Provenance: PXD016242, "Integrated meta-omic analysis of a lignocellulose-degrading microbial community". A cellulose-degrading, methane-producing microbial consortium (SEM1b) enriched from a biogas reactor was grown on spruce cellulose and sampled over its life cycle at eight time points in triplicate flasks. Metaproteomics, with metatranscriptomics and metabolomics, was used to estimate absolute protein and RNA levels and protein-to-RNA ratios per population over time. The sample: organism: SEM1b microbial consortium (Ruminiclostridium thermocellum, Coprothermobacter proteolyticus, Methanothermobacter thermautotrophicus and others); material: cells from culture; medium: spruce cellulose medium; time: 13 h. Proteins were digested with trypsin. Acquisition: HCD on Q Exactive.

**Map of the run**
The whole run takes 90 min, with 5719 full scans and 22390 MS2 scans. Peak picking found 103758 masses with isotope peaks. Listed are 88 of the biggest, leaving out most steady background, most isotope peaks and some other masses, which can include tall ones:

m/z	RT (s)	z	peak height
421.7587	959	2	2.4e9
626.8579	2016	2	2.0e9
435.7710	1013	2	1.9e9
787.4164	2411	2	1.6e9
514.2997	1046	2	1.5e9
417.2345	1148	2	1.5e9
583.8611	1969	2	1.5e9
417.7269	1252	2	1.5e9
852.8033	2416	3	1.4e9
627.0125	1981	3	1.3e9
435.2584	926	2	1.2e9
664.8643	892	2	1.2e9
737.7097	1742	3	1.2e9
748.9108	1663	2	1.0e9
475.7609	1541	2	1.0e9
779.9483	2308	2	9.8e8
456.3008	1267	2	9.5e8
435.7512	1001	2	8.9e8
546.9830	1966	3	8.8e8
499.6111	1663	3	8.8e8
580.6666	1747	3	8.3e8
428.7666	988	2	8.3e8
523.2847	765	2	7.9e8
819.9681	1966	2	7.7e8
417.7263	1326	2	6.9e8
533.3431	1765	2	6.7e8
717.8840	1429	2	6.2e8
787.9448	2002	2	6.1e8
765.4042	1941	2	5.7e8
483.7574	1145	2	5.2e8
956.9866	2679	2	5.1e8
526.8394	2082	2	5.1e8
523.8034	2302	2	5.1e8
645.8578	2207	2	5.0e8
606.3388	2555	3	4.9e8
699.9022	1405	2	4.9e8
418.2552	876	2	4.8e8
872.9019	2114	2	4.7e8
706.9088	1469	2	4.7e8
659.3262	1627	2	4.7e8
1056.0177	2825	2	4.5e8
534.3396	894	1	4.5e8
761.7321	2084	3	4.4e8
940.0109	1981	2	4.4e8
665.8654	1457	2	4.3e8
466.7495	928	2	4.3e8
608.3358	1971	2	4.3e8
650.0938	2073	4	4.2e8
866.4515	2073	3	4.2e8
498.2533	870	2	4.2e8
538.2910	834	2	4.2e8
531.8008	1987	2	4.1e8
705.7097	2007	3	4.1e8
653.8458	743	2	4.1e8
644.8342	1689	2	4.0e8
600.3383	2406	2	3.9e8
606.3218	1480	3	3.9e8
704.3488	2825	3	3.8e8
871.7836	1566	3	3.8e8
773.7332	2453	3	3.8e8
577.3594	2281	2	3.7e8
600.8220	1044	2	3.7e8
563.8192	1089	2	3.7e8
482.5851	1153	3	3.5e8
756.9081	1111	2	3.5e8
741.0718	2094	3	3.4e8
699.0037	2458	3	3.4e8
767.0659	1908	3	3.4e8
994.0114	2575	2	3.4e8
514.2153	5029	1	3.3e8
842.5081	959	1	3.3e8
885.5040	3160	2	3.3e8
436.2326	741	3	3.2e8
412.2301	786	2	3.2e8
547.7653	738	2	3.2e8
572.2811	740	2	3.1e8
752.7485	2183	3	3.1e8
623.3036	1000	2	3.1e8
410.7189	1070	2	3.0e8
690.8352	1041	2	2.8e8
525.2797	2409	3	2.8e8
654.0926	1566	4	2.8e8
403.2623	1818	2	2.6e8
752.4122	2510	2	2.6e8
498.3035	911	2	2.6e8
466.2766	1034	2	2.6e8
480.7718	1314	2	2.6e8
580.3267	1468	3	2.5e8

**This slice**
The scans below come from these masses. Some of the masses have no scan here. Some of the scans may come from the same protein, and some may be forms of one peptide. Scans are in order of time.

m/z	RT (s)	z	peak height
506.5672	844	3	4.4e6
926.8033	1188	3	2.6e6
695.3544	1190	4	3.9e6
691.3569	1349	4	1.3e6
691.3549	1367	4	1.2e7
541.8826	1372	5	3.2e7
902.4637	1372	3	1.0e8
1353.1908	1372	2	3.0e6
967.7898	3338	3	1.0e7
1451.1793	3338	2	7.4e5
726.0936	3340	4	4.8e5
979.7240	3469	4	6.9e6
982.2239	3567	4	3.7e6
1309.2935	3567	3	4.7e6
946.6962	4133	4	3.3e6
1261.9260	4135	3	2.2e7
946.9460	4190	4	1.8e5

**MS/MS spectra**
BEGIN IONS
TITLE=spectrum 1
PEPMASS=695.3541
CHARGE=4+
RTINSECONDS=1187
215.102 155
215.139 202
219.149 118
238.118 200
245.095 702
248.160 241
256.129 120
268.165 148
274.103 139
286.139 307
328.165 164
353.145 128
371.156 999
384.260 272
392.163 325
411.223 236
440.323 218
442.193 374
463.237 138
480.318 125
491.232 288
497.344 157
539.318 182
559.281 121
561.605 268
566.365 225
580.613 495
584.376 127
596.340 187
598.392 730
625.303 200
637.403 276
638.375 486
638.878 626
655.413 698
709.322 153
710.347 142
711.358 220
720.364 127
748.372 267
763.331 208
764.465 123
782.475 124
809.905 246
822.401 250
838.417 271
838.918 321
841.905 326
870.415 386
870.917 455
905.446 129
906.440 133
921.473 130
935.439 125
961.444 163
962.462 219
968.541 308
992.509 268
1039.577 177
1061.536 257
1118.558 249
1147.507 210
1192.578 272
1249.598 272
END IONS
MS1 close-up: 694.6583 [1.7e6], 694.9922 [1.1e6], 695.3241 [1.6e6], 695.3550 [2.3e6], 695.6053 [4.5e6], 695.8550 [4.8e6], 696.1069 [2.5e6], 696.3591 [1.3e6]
Annotation: 248.160: y2, 411.223: y3, 596.340: y4, 962.462: y7, 1061.536: y8, 1118.558: y9, 1249.598: y10, 625.303: y10++, 748.372: y12++, 870.415: y14++, 580.613: y14+++, 440.323: b4, 598.392: b6, 782.475: b8, 968.541: b10, 1039.577: b11, 838.417: y14-CH4SO++, 764.465: b8-H2O, 238.118: int SAP-H2O, 256.129: int SAP, 274.103: int SAD, 371.156: int PSAD, 392.163: int PM(ox)F, 442.193: int PSADA, 491.232: int PM(ox)FV, 838.918: y14-CH4SO++ isotope, 870.917: y14++ isotope
Candidates, best first: {"KVVISAPSADAPM(ox)FVMGVNHDK(cam)YTK": "low", "KVVISAPSADAPM(ox)FVMGVNH(cam)DKYTK": "very low"}
Positional isomers that this scan does not fully resolve.
Source protein: Glyceraldehyde-3-phosphate dehydrogenase (Cthe_0137, A3DBP9, Acetivibrio thermocellus), if the peptide is right

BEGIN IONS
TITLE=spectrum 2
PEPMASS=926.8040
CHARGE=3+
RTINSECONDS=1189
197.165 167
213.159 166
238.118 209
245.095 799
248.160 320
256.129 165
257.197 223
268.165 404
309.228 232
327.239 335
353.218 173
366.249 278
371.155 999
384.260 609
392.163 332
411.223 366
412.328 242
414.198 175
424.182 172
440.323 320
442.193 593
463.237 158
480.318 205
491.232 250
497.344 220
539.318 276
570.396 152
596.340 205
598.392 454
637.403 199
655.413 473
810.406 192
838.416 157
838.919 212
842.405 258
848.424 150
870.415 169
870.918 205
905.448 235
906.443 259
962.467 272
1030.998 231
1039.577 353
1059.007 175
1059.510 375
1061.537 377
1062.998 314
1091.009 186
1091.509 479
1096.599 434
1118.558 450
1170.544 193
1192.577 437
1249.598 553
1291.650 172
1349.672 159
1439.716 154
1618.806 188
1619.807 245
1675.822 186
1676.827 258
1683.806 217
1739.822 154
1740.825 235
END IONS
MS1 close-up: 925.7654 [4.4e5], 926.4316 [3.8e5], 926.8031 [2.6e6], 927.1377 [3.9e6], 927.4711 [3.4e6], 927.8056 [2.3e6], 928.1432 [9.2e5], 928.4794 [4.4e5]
Annotation: 248.160: y2, 411.223: y3, 539.318: y4, 848.424: y6, 962.467: y7, 1061.537: y8, 1118.558: y9, 1249.598: y10, 1739.822: y14, 870.415: y14++, 1091.009: y19++, 327.239: b3, 440.323: b4, 598.392: b6, 1039.577: b11, 1675.822: y14-CH4SO, 838.416: y14-CH4SO++, 1059.007: y19-CH4SO++, 309.228: b3-H2O, 412.328: a4, 570.396: a6, 238.118: int SAP-H2O, 256.129: int SAP, 371.155: int PSAD, 392.163: int PM(ox)F, 442.193: int PSADA, 491.232: int PM(ox)FV, 838.919: y14-CH4SO++ isotope, 870.918: y14++ isotope, 1059.510: y19-CH4SO++ isotope, 1676.827: y14-CH4SO isotope, 1740.825: y14 isotope
Candidates, best first: {"KVVISAPSADAPM(ox)FVMGVNH(cam)DKYTK": "very low", "KVVISAPSADAPM(ox)FVMGVNHDK(cam)YTK": "very low"}
Positional isomers that this scan does not fully resolve.
Source protein: Glyceraldehyde-3-phosphate dehydrogenase (Cthe_0137, A3DBP9, Acetivibrio thermocellus), if the peptide is right

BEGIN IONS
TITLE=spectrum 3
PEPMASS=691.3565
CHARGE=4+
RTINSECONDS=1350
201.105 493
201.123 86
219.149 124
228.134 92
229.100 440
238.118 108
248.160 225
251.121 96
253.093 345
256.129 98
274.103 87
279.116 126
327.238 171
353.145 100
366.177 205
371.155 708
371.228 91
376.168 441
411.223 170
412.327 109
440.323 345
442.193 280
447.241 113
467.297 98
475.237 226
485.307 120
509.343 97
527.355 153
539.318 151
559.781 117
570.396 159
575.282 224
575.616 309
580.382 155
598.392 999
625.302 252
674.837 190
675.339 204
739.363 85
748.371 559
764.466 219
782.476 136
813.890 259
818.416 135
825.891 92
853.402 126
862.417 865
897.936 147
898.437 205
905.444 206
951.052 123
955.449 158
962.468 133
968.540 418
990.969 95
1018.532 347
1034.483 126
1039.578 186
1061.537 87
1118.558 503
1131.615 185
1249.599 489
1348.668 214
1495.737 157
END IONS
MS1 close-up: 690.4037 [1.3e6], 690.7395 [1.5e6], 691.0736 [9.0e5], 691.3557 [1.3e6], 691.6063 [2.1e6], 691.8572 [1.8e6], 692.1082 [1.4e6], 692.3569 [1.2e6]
Annotation: 248.160: y2, 411.223: y3, 539.318: y4, 962.468: y7, 1061.537: y8, 1118.558: y9, 559.781: y9++, 1249.599: y10, 625.302: y10++, 1348.668: y11, 674.837: y11++, 1495.737: y12, 748.371: y12++, 813.890: y13++, 862.417: y14++, 575.282: y14+++, 897.936: y15++, 955.449: y16++, 990.969: y17++, 1034.483: y18++, 327.238: b3, 440.323: b4, 527.355: b5, 598.392: b6, 782.476: b8, 968.540: b10, 1039.578: b11, 739.363: y12-H2O++, 509.343: b5-H2O, 580.382: b6-H2O, 764.466: b8-H2O, 412.327: a4, 570.396: a6, 201.105: int PM-CO, 201.123: int IS, 229.100: int PM, 238.118: int SAP-H2O, 251.121: int MF-CO, 256.129: int SAP, 274.103: int SAD, 279.116: int MF, 371.155: int PSAD, 371.228: int VISA, 376.168: int PMF, 442.193: int PSADA, 475.237: int PMFV, 575.616: y14+++ isotope, 675.339: y11++ isotope, 898.437: y15++ isotope
Candidates, best first: {"KVVISAPSADAPMFVMGVNH(cam)DKYTK": "medium"}
Source protein: Glyceraldehyde-3-phosphate dehydrogenase (Cthe_0137, A3DBP9, Acetivibrio thermocellus), if the peptide is right

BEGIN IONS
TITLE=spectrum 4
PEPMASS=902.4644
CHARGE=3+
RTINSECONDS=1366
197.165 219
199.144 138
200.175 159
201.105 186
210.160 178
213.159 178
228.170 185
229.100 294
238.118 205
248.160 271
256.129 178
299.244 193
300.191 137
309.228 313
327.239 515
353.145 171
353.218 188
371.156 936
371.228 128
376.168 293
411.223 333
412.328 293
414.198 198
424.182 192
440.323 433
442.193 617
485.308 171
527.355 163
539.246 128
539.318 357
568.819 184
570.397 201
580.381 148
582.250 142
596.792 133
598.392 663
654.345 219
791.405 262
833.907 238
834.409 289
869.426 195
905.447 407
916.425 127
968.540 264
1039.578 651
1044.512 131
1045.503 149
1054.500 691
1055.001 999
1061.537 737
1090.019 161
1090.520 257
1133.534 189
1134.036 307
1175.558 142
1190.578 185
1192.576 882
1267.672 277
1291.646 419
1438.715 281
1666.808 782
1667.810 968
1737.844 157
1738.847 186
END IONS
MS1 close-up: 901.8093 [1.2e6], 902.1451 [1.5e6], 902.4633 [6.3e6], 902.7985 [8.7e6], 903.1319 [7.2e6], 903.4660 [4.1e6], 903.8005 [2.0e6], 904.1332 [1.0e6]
Annotation: 248.160: y2, 411.223: y3, 539.318: y4, 654.345: y5, 791.405: y6, 905.447: y7, 1061.537: y9, 1192.576: y10, 596.792: y10++, 1291.646: y11, 1438.715: y12, 1666.808: y14, 833.907: y14++, 1737.844: y15, 869.426: y15++, 1054.500: y19++, 1090.019: y20++, 1133.534: y21++, 228.170: b2, 327.239: b3, 440.323: b4, 527.355: b5, 598.392: b6, 968.540: b10, 1039.578: b11, 568.819: b12++, 1267.672: b13, 1044.512: y9-NH3, 1175.558: y10-NH3, 1045.503: y19-H2O++, 210.160: b2-H2O, 309.228: b3-H2O, 580.381: b6-H2O, 200.175: a2, 299.244: a3, 412.328: a4, 570.397: a6, 199.144: int VV, 201.105: int PM-CO, 213.159: int VI, 229.100: int PM, 238.118: int SAP-H2O, 256.129: int SAP, 300.191: int VIS, 371.156: int PSAD, 371.228: int VISA, 376.168: int PMF, 442.193: int PSADA, 539.246: int PSADAP, 834.409: y14++ isotope, 1055.001: y19++ isotope, 1090.520: y20++ isotope, 1134.036: y21++ isotope, 1667.810: y14 isotope, 1738.847: y15 isotope
Candidates, best first: {"KVVISAPSADAPMFVMGVNHDKYTK": "high"}
Source protein: Glyceraldehyde-3-phosphate dehydrogenase (Cthe_0137, A3DBP9, Acetivibrio thermocellus)

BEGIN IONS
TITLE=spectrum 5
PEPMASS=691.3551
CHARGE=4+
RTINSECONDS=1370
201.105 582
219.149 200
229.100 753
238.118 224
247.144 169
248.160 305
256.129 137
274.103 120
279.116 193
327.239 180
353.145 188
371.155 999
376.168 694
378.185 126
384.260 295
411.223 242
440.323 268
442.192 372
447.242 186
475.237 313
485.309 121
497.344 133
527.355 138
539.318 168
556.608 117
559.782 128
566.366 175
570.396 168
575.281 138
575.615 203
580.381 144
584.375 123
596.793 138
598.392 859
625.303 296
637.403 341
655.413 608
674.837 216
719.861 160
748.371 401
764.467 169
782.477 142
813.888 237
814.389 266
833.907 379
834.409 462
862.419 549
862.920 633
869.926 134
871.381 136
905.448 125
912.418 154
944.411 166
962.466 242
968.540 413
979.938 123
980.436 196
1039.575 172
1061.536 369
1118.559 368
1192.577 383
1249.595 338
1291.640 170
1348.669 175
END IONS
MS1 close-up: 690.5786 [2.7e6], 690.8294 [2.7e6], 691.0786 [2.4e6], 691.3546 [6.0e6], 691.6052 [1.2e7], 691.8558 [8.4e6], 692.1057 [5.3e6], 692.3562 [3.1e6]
Relative to scan 4, this peptide measures about 57.02 Da heavier. Recurring here: scan 4's b4, b5, b6, b10, b11, y2, y3 and y4. Moved by the same mass, divided by the ion's charge: that scan's y7 to 962.466, y9 to 1118.559, y10 to 1249.595, y10++ to 625.303, y11 to 1348.669.
Annotation: 248.160: y2, 411.223: y3, 539.318: y4, 962.466: y7, 1061.536: y8, 1118.559: y9, 559.782: y9++, 1249.595: y10, 625.303: y10++, 1348.669: y11, 674.837: y11++, 748.371: y12++, 813.888: y13++, 862.419: y14++, 575.281: y14+++, 327.239: b3, 440.323: b4, 527.355: b5, 598.392: b6, 782.477: b8, 968.540: b10, 1039.575: b11, 580.381: b6-H2O, 764.467: b8-H2O, 570.396: a6, 238.118: int SAP-H2O, 256.129: int SAP, 274.103: int SAD, 371.155: int PSAD, 376.168: int PMF, 378.185: int MFV, 442.192: int PSADA, 475.237: int PMFV, 575.615: y14+++ isotope, 814.389: y13++ isotope, 862.920: y14++ isotope
Candidates, best first: {"KVVISAPSADAPMFVMGVNH(cam)DKYTK": "medium"}
Source protein: Glyceraldehyde-3-phosphate dehydrogenase (Cthe_0137, A3DBP9, Acetivibrio thermocellus), if the peptide is right

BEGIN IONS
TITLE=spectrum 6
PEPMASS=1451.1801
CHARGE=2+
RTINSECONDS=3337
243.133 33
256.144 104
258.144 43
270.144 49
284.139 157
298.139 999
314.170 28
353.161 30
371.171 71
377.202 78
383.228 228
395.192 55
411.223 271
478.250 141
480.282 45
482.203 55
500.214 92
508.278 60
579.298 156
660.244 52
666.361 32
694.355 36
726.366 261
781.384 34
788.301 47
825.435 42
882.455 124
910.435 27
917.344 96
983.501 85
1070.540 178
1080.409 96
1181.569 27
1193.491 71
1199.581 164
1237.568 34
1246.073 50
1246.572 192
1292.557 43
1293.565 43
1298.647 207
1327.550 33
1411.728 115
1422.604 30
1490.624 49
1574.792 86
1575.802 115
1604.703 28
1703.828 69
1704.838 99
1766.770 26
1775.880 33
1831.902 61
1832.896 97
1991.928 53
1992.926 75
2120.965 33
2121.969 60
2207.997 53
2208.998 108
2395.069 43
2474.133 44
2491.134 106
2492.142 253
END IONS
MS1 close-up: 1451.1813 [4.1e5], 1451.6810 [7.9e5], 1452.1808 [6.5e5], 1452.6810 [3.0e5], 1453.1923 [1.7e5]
Annotation: 377.202: y3, 478.250: y4, 579.298: y5, 726.366: y6, 825.435: y7, 882.455: y8, 983.501: y9, 1070.540: y10, 1199.581: y11, 1298.647: y12, 1411.728: y13, 1574.792: y14, 1703.828: y15, 1831.902: y17, 1991.928: y18, 2120.965: y19, 2207.997: y20, 2491.134: y22, 1246.073: y22++, 298.139: b3, 411.223: b4, 508.278: b5, 694.355: b6, 781.384: b7, 910.435: b8, 1327.550: b12, 1490.624: b13, 258.144: y2-H2O, 1181.569: y11-H2O, 1237.568: y22-NH3++, 270.144: a3, 383.228: a4, 480.282: a5, 666.361: a6, 243.133: int EI, 256.144: int PW-CO, 284.139: int PW, 314.170: int AEI, 353.161: int PWS-H2O, 371.171: int PWS, 500.214: int PWSE, 660.244: int PWSEC(cam), 1575.802: y14 isotope, 1704.838: y15 isotope, 1832.896: y17 isotope, 1992.926: y18 isotope, 2121.969: y19 isotope, 2208.998: y20 isotope, 2492.142: y22 isotope
Candidates, best first: {"PAEIPWSEC(cam)GAEYIVESTGVFTTTEK": "high"}
Source protein: Glyceraldehyde-3-phosphate dehydrogenase (Cthe_0137, A3DBP9, Acetivibrio thermocellus)

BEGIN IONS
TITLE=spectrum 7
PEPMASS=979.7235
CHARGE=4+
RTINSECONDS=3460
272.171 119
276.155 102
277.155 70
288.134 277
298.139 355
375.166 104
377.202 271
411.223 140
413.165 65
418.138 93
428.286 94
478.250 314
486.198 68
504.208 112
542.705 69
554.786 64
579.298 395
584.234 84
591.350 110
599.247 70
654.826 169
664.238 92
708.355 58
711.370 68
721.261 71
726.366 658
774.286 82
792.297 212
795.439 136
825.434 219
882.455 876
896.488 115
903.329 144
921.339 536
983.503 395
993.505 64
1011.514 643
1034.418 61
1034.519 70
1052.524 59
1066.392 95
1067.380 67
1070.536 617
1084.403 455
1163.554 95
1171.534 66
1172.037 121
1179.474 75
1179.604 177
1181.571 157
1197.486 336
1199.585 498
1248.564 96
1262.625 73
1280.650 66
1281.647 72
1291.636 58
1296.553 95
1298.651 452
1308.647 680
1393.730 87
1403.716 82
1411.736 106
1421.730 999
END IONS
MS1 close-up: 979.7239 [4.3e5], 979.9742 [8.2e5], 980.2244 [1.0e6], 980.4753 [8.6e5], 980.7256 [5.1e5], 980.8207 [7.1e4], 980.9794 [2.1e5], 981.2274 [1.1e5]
Against scan 6, this peptide measures about 1014.52 Da heavier. The peaks in common include that scan's y6, y7, y8, y9, y10, y11, y12 and y13.
Annotation: 276.155: y2, 377.202: y3, 478.250: y4, 579.298: y5, 726.366: y6, 825.434: y7, 882.455: y8, 983.503: y9, 1070.536: y10, 1199.585: y11, 1298.651: y12, 1411.736: y13, 428.286: b4, 591.350: b5, 795.439: b7, 896.488: b8, 1011.514: b9, 554.786: b10++, 1179.604: b11, 1308.647: b12, 654.826: b12++, 1421.730: b13, 711.370: b13++, 1171.534: b21++, 708.355: y6-H2O, 1052.524: y10-H2O, 1181.571: y11-H2O, 1393.730: y13-H2O, 993.505: b9-H2O, 1403.716: b13-H2O, 1280.650: a12, 277.155: int YI, 288.134: int PW(kyn), 298.139: int PAE, 375.166: int PW(kyn)S, 411.223: int PAEI, 413.165: int DPAE, 418.138: int EC(cam)GA, 504.208: int PW(kyn)SE, 664.238: int PW(kyn)SEC(cam), 721.261: int PW(kyn)SEC(cam)G, 1172.037: b21++ isotope, 1281.647: a12 isotope
Candidates, best first: {"KISVYGFTDPAEIPW(kyn)SEC(cam)GAEYIVESTGVFTTTEK": "medium"}
Source protein: Glyceraldehyde-3-phosphate dehydrogenase (Cthe_0137, A3DBP9, Acetivibrio thermocellus), if the peptide is right

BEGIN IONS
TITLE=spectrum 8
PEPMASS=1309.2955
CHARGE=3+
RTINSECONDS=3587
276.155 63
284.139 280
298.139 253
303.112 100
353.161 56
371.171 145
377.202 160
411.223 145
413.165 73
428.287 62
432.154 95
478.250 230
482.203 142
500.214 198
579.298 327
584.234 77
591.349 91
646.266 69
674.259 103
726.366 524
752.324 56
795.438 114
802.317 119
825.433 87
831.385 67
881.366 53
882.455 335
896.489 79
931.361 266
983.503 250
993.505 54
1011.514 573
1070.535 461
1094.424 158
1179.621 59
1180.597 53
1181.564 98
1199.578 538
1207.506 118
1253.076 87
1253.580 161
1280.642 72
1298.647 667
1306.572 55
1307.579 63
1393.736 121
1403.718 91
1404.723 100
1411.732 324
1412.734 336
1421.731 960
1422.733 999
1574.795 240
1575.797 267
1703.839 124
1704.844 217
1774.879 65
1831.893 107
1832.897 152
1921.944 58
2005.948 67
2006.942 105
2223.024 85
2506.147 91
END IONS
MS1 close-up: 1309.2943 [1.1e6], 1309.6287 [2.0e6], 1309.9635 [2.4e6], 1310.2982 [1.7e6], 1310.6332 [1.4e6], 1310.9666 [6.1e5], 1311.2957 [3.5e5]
Relative to scan 6, this peptide measures about 1024.52 Da heavier. Shared peaks include that scan's y9, y10, y11, y12, y13, y14, y15 and y17.
Annotation: 276.155: y2, 377.202: y3, 478.250: y4, 579.298: y5, 726.366: y6, 825.433: y7, 882.455: y8, 983.503: y9, 1070.535: y10, 1199.578: y11, 1298.647: y12, 1411.732: y13, 1574.795: y14, 1703.839: y15, 1774.879: y16, 1831.893: y17, 2005.948: y18, 1253.076: y22++, 428.287: b4, 591.349: b5, 795.438: b7, 896.489: b8, 1011.514: b9, 1421.731: b13, 2223.024: b20, 1181.564: y11-H2O, 1280.642: y12-H2O, 993.505: b9-H2O, 1403.718: b13-H2O, 1393.736: a13, 284.139: int PW, 298.139: int PAE, 303.112: int C(pam)GA, 353.161: int PWS-H2O, 371.171: int PWS, 411.223: int PAEI, 413.165: int DPAE, 432.154: int EC(pam)GA, 500.214: int PWSE, 674.259: int PWSEC(pam), 1253.580: y22++ isotope, 1404.723: b13-H2O isotope, 1412.734: y13 isotope, 1422.733: b13 isotope, 1575.797: y14 isotope, 1704.844: y15 isotope, 1832.897: y17 isotope, 2006.942: y18 isotope
Candidates, best first: {"KISVYGFTDPAEIPWSEC(pam)GAEYIVESTGVFTTTEK": "fairly high"}
Source protein: Glyceraldehyde-3-phosphate dehydrogenase (Cthe_0137, A3DBP9, Acetivibrio thermocellus)

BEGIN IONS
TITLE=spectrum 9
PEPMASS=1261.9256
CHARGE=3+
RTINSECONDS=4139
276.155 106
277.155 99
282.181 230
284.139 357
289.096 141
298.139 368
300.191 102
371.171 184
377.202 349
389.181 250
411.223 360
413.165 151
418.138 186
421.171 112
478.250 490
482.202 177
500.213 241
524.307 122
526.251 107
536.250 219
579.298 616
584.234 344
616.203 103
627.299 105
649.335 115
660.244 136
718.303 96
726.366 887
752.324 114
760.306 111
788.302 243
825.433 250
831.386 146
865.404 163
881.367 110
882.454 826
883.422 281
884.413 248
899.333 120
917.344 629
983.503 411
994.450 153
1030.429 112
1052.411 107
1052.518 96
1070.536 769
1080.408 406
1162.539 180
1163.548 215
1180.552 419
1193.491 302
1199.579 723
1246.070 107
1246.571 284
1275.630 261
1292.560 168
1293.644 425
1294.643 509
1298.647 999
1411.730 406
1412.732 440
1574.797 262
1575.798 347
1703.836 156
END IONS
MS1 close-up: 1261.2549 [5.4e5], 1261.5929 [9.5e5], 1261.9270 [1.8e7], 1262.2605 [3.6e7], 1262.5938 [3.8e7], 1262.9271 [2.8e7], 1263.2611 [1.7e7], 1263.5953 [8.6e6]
Against scan 6, this peptide measures about 882.41 Da heavier. Shared peaks include scan 6's y9, y10, y11, y12, y13, y14, y15 and y22++. Moved by the same mass: that scan's b3 to 1180.552 (b11 here), b4 to 1293.644 (b12 here).
Annotation: 276.155: y2, 377.202: y3, 478.250: y4, 579.298: y5, 726.366: y6, 825.433: y7, 882.454: y8, 983.503: y9, 1070.536: y10, 1199.579: y11, 1298.647: y12, 1411.730: y13, 1574.797: y14, 1703.836: y15, 1246.070: y22++, 300.191: b3, 883.422: b8, 1180.552: b11, 1293.644: b12, 1052.518: y10-H2O, 282.181: b3-H2O, 649.335: b6-H2O, 865.404: b8-H2O, 1162.539: b11-H2O, 1275.630: b12-H2O, 277.155: int YI, 284.139: int PW, 289.096: int C(cam)GA, 298.139: int PAE, 371.171: int PWS, 411.223: int PAEI, 413.165: int DPAE, 418.138: int EC(cam)GA, 421.171: int GFTD, 500.213: int PWSE, 660.244: int PWSEC(cam), 1163.548: b11-H2O isotope, 1246.571: y22++ isotope, 1294.643: b12 isotope, 1412.732: y13 isotope, 1575.798: y14 isotope
Candidates, best first: {"ISVYGFTDPAEIPWSEC(cam)GAEYIVESTGVFTTTEK": "high"}
Source protein: Glyceraldehyde-3-phosphate dehydrogenase (Cthe_0137, A3DBP9, Acetivibrio thermocellus)

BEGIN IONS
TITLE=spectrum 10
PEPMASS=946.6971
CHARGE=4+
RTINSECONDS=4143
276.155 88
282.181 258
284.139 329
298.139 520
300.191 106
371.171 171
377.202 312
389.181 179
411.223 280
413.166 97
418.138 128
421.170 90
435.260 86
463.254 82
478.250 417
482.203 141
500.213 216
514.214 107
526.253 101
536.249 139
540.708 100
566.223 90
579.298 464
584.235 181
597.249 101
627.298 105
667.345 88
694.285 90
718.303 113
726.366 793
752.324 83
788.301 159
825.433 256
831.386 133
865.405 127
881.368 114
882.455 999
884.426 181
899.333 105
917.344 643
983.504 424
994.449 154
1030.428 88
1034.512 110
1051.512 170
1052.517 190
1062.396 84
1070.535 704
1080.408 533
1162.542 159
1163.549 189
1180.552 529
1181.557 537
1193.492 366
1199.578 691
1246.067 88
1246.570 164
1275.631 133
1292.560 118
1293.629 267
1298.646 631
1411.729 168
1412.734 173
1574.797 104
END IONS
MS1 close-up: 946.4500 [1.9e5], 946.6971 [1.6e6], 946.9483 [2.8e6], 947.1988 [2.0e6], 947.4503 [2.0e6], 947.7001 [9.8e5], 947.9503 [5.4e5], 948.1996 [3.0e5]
Same neutral mass as scan 9, at another charge and at about the same time. Recurring here: scan 9's y8, y9, y10, y11, y12, y13, y14 and y22++.
Annotation: 276.155: y2, 377.202: y3, 478.250: y4, 579.298: y5, 726.366: y6, 825.433: y7, 882.455: y8, 983.504: y9, 1070.535: y10, 1199.578: y11, 1298.646: y12, 1411.729: y13, 1574.797: y14, 1246.067: y22++, 300.191: b3, 463.254: b4, 667.345: b6, 1051.512: b10, 1180.552: b11, 1293.629: b12, 1052.517: y10-H2O, 1181.557: y11-H2O, 282.181: b3-H2O, 865.405: b8-H2O, 1162.542: b11-H2O, 1275.631: b12-H2O, 435.260: a4, 284.139: int PW, 298.139: int PAE, 371.171: int PWS, 411.223: int PAEI, 413.166: int DPAE, 418.138: int EC(cam)GA, 421.170: int GFTD, 500.213: int PWSE, 1163.549: b11-H2O isotope, 1246.570: y22++ isotope, 1412.734: y13 isotope
Candidates, best first: {"ISVYGFTDPAEIPWSEC(cam)GAEYIVESTGVFTTTEK": "high"}
Source protein: Glyceraldehyde-3-phosphate dehydrogenase (Cthe_0137, A3DBP9, Acetivibrio thermocellus)

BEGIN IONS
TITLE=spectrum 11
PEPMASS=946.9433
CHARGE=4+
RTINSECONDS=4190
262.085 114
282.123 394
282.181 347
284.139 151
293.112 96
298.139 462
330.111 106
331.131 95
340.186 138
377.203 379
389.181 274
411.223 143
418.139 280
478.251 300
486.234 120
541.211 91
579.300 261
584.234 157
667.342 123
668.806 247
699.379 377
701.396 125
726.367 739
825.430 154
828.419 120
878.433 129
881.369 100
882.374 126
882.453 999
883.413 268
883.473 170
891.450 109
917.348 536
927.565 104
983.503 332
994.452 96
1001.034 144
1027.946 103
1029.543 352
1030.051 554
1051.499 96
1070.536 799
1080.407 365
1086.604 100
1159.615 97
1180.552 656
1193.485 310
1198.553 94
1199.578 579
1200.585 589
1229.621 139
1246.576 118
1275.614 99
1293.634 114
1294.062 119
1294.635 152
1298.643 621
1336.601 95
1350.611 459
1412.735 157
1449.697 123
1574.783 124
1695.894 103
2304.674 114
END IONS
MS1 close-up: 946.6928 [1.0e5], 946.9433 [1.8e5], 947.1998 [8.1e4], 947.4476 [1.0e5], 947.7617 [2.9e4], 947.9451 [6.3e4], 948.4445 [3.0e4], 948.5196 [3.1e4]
Annotation: 377.203: y3, 478.251: y4, 579.300: y5, 726.367: y6, 825.430: y7, 882.453: y8, 983.503: y9, 1070.536: y10, 1199.578: y11, 1298.643: y12, 1574.783: y14, 667.342: b6, 883.413: b8, 1051.499: b10, 1180.552: b11, 1293.634: b12, 282.181: b3-H2O, 1275.614: b12-H2O, 284.139: int PW, 293.112: int EY, 298.139: int PAE, 340.186: int EIP, 411.223: int PAEI, 418.139: int EC(cam)GA, 1200.585: y11 isotope, 1294.635: b12 isotope
Candidates, best first: {"ISVYGFTDPAEIPWSEC(cam)GAEYIVESTGVFTTTEK via the M+1 peak": "fairly high"}
Source protein: Glyceraldehyde-3-phosphate dehydrogenase (Cthe_0137, A3DBP9, Acetivibrio thermocellus)

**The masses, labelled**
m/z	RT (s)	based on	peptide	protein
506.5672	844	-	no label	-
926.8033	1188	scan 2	KVVISAPSADAPM(ox)FVMGVNH(cam)DKYTK (only a guess)	Glyceraldehyde-3-phosphate dehydrogenase (A3DBP9), if the peptide is right
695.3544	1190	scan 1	KVVISAPSADAPM(ox)FVMGVNHDK(cam)YTK (uncertain)	Glyceraldehyde-3-phosphate dehydrogenase (A3DBP9), if the peptide is right
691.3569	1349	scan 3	KVVISAPSADAPMFVMGVNH(cam)DKYTK (uncertain)	Glyceraldehyde-3-phosphate dehydrogenase (A3DBP9), if the peptide is right
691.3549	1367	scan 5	KVVISAPSADAPMFVMGVNH(cam)DKYTK (uncertain)	Glyceraldehyde-3-phosphate dehydrogenase (A3DBP9), if the peptide is right
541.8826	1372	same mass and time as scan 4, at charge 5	KVVISAPSADAPMFVMGVNHDKYTK	Glyceraldehyde-3-phosphate dehydrogenase (A3DBP9)
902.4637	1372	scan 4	KVVISAPSADAPMFVMGVNHDKYTK	Glyceraldehyde-3-phosphate dehydrogenase (A3DBP9)
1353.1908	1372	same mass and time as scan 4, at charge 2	KVVISAPSADAPMFVMGVNHDKYTK	Glyceraldehyde-3-phosphate dehydrogenase (A3DBP9)
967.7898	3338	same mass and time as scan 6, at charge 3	PAEIPWSEC(cam)GAEYIVESTGVFTTTEK	Glyceraldehyde-3-phosphate dehydrogenase (A3DBP9)
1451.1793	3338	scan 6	PAEIPWSEC(cam)GAEYIVESTGVFTTTEK	Glyceraldehyde-3-phosphate dehydrogenase (A3DBP9)
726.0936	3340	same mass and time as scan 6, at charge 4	PAEIPWSEC(cam)GAEYIVESTGVFTTTEK	Glyceraldehyde-3-phosphate dehydrogenase (A3DBP9)
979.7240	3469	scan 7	KISVYGFTDPAEIPW(kyn)SEC(cam)GAEYIVESTGVFTTTEK (uncertain)	Glyceraldehyde-3-phosphate dehydrogenase (A3DBP9), if the peptide is right
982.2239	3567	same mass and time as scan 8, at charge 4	KISVYGFTDPAEIPWSEC(pam)GAEYIVESTGVFTTTEK	Glyceraldehyde-3-phosphate dehydrogenase (A3DBP9)
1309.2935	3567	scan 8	KISVYGFTDPAEIPWSEC(pam)GAEYIVESTGVFTTTEK	Glyceraldehyde-3-phosphate dehydrogenase (A3DBP9)
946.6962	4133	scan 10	ISVYGFTDPAEIPWSEC(cam)GAEYIVESTGVFTTTEK	Glyceraldehyde-3-phosphate dehydrogenase (A3DBP9)
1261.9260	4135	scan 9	ISVYGFTDPAEIPWSEC(cam)GAEYIVESTGVFTTTEK	Glyceraldehyde-3-phosphate dehydrogenase (A3DBP9)
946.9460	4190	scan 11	ISVYGFTDPAEIPWSEC(cam)GAEYIVESTGVFTTTEK via the M+1 peak	Glyceraldehyde-3-phosphate dehydrogenase (A3DBP9)

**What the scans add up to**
- Scans 4, 6, 8, 9, 10 and 11: 4 peptides of Glyceraldehyde-3-phosphate dehydrogenase (Cthe_0137, A3DBP9, Acetivibrio thermocellus). These scans cover residues 72-106 and 117-141 of its 336 residues. Scans 1, 2, 3, 5 and 7 may belong here too.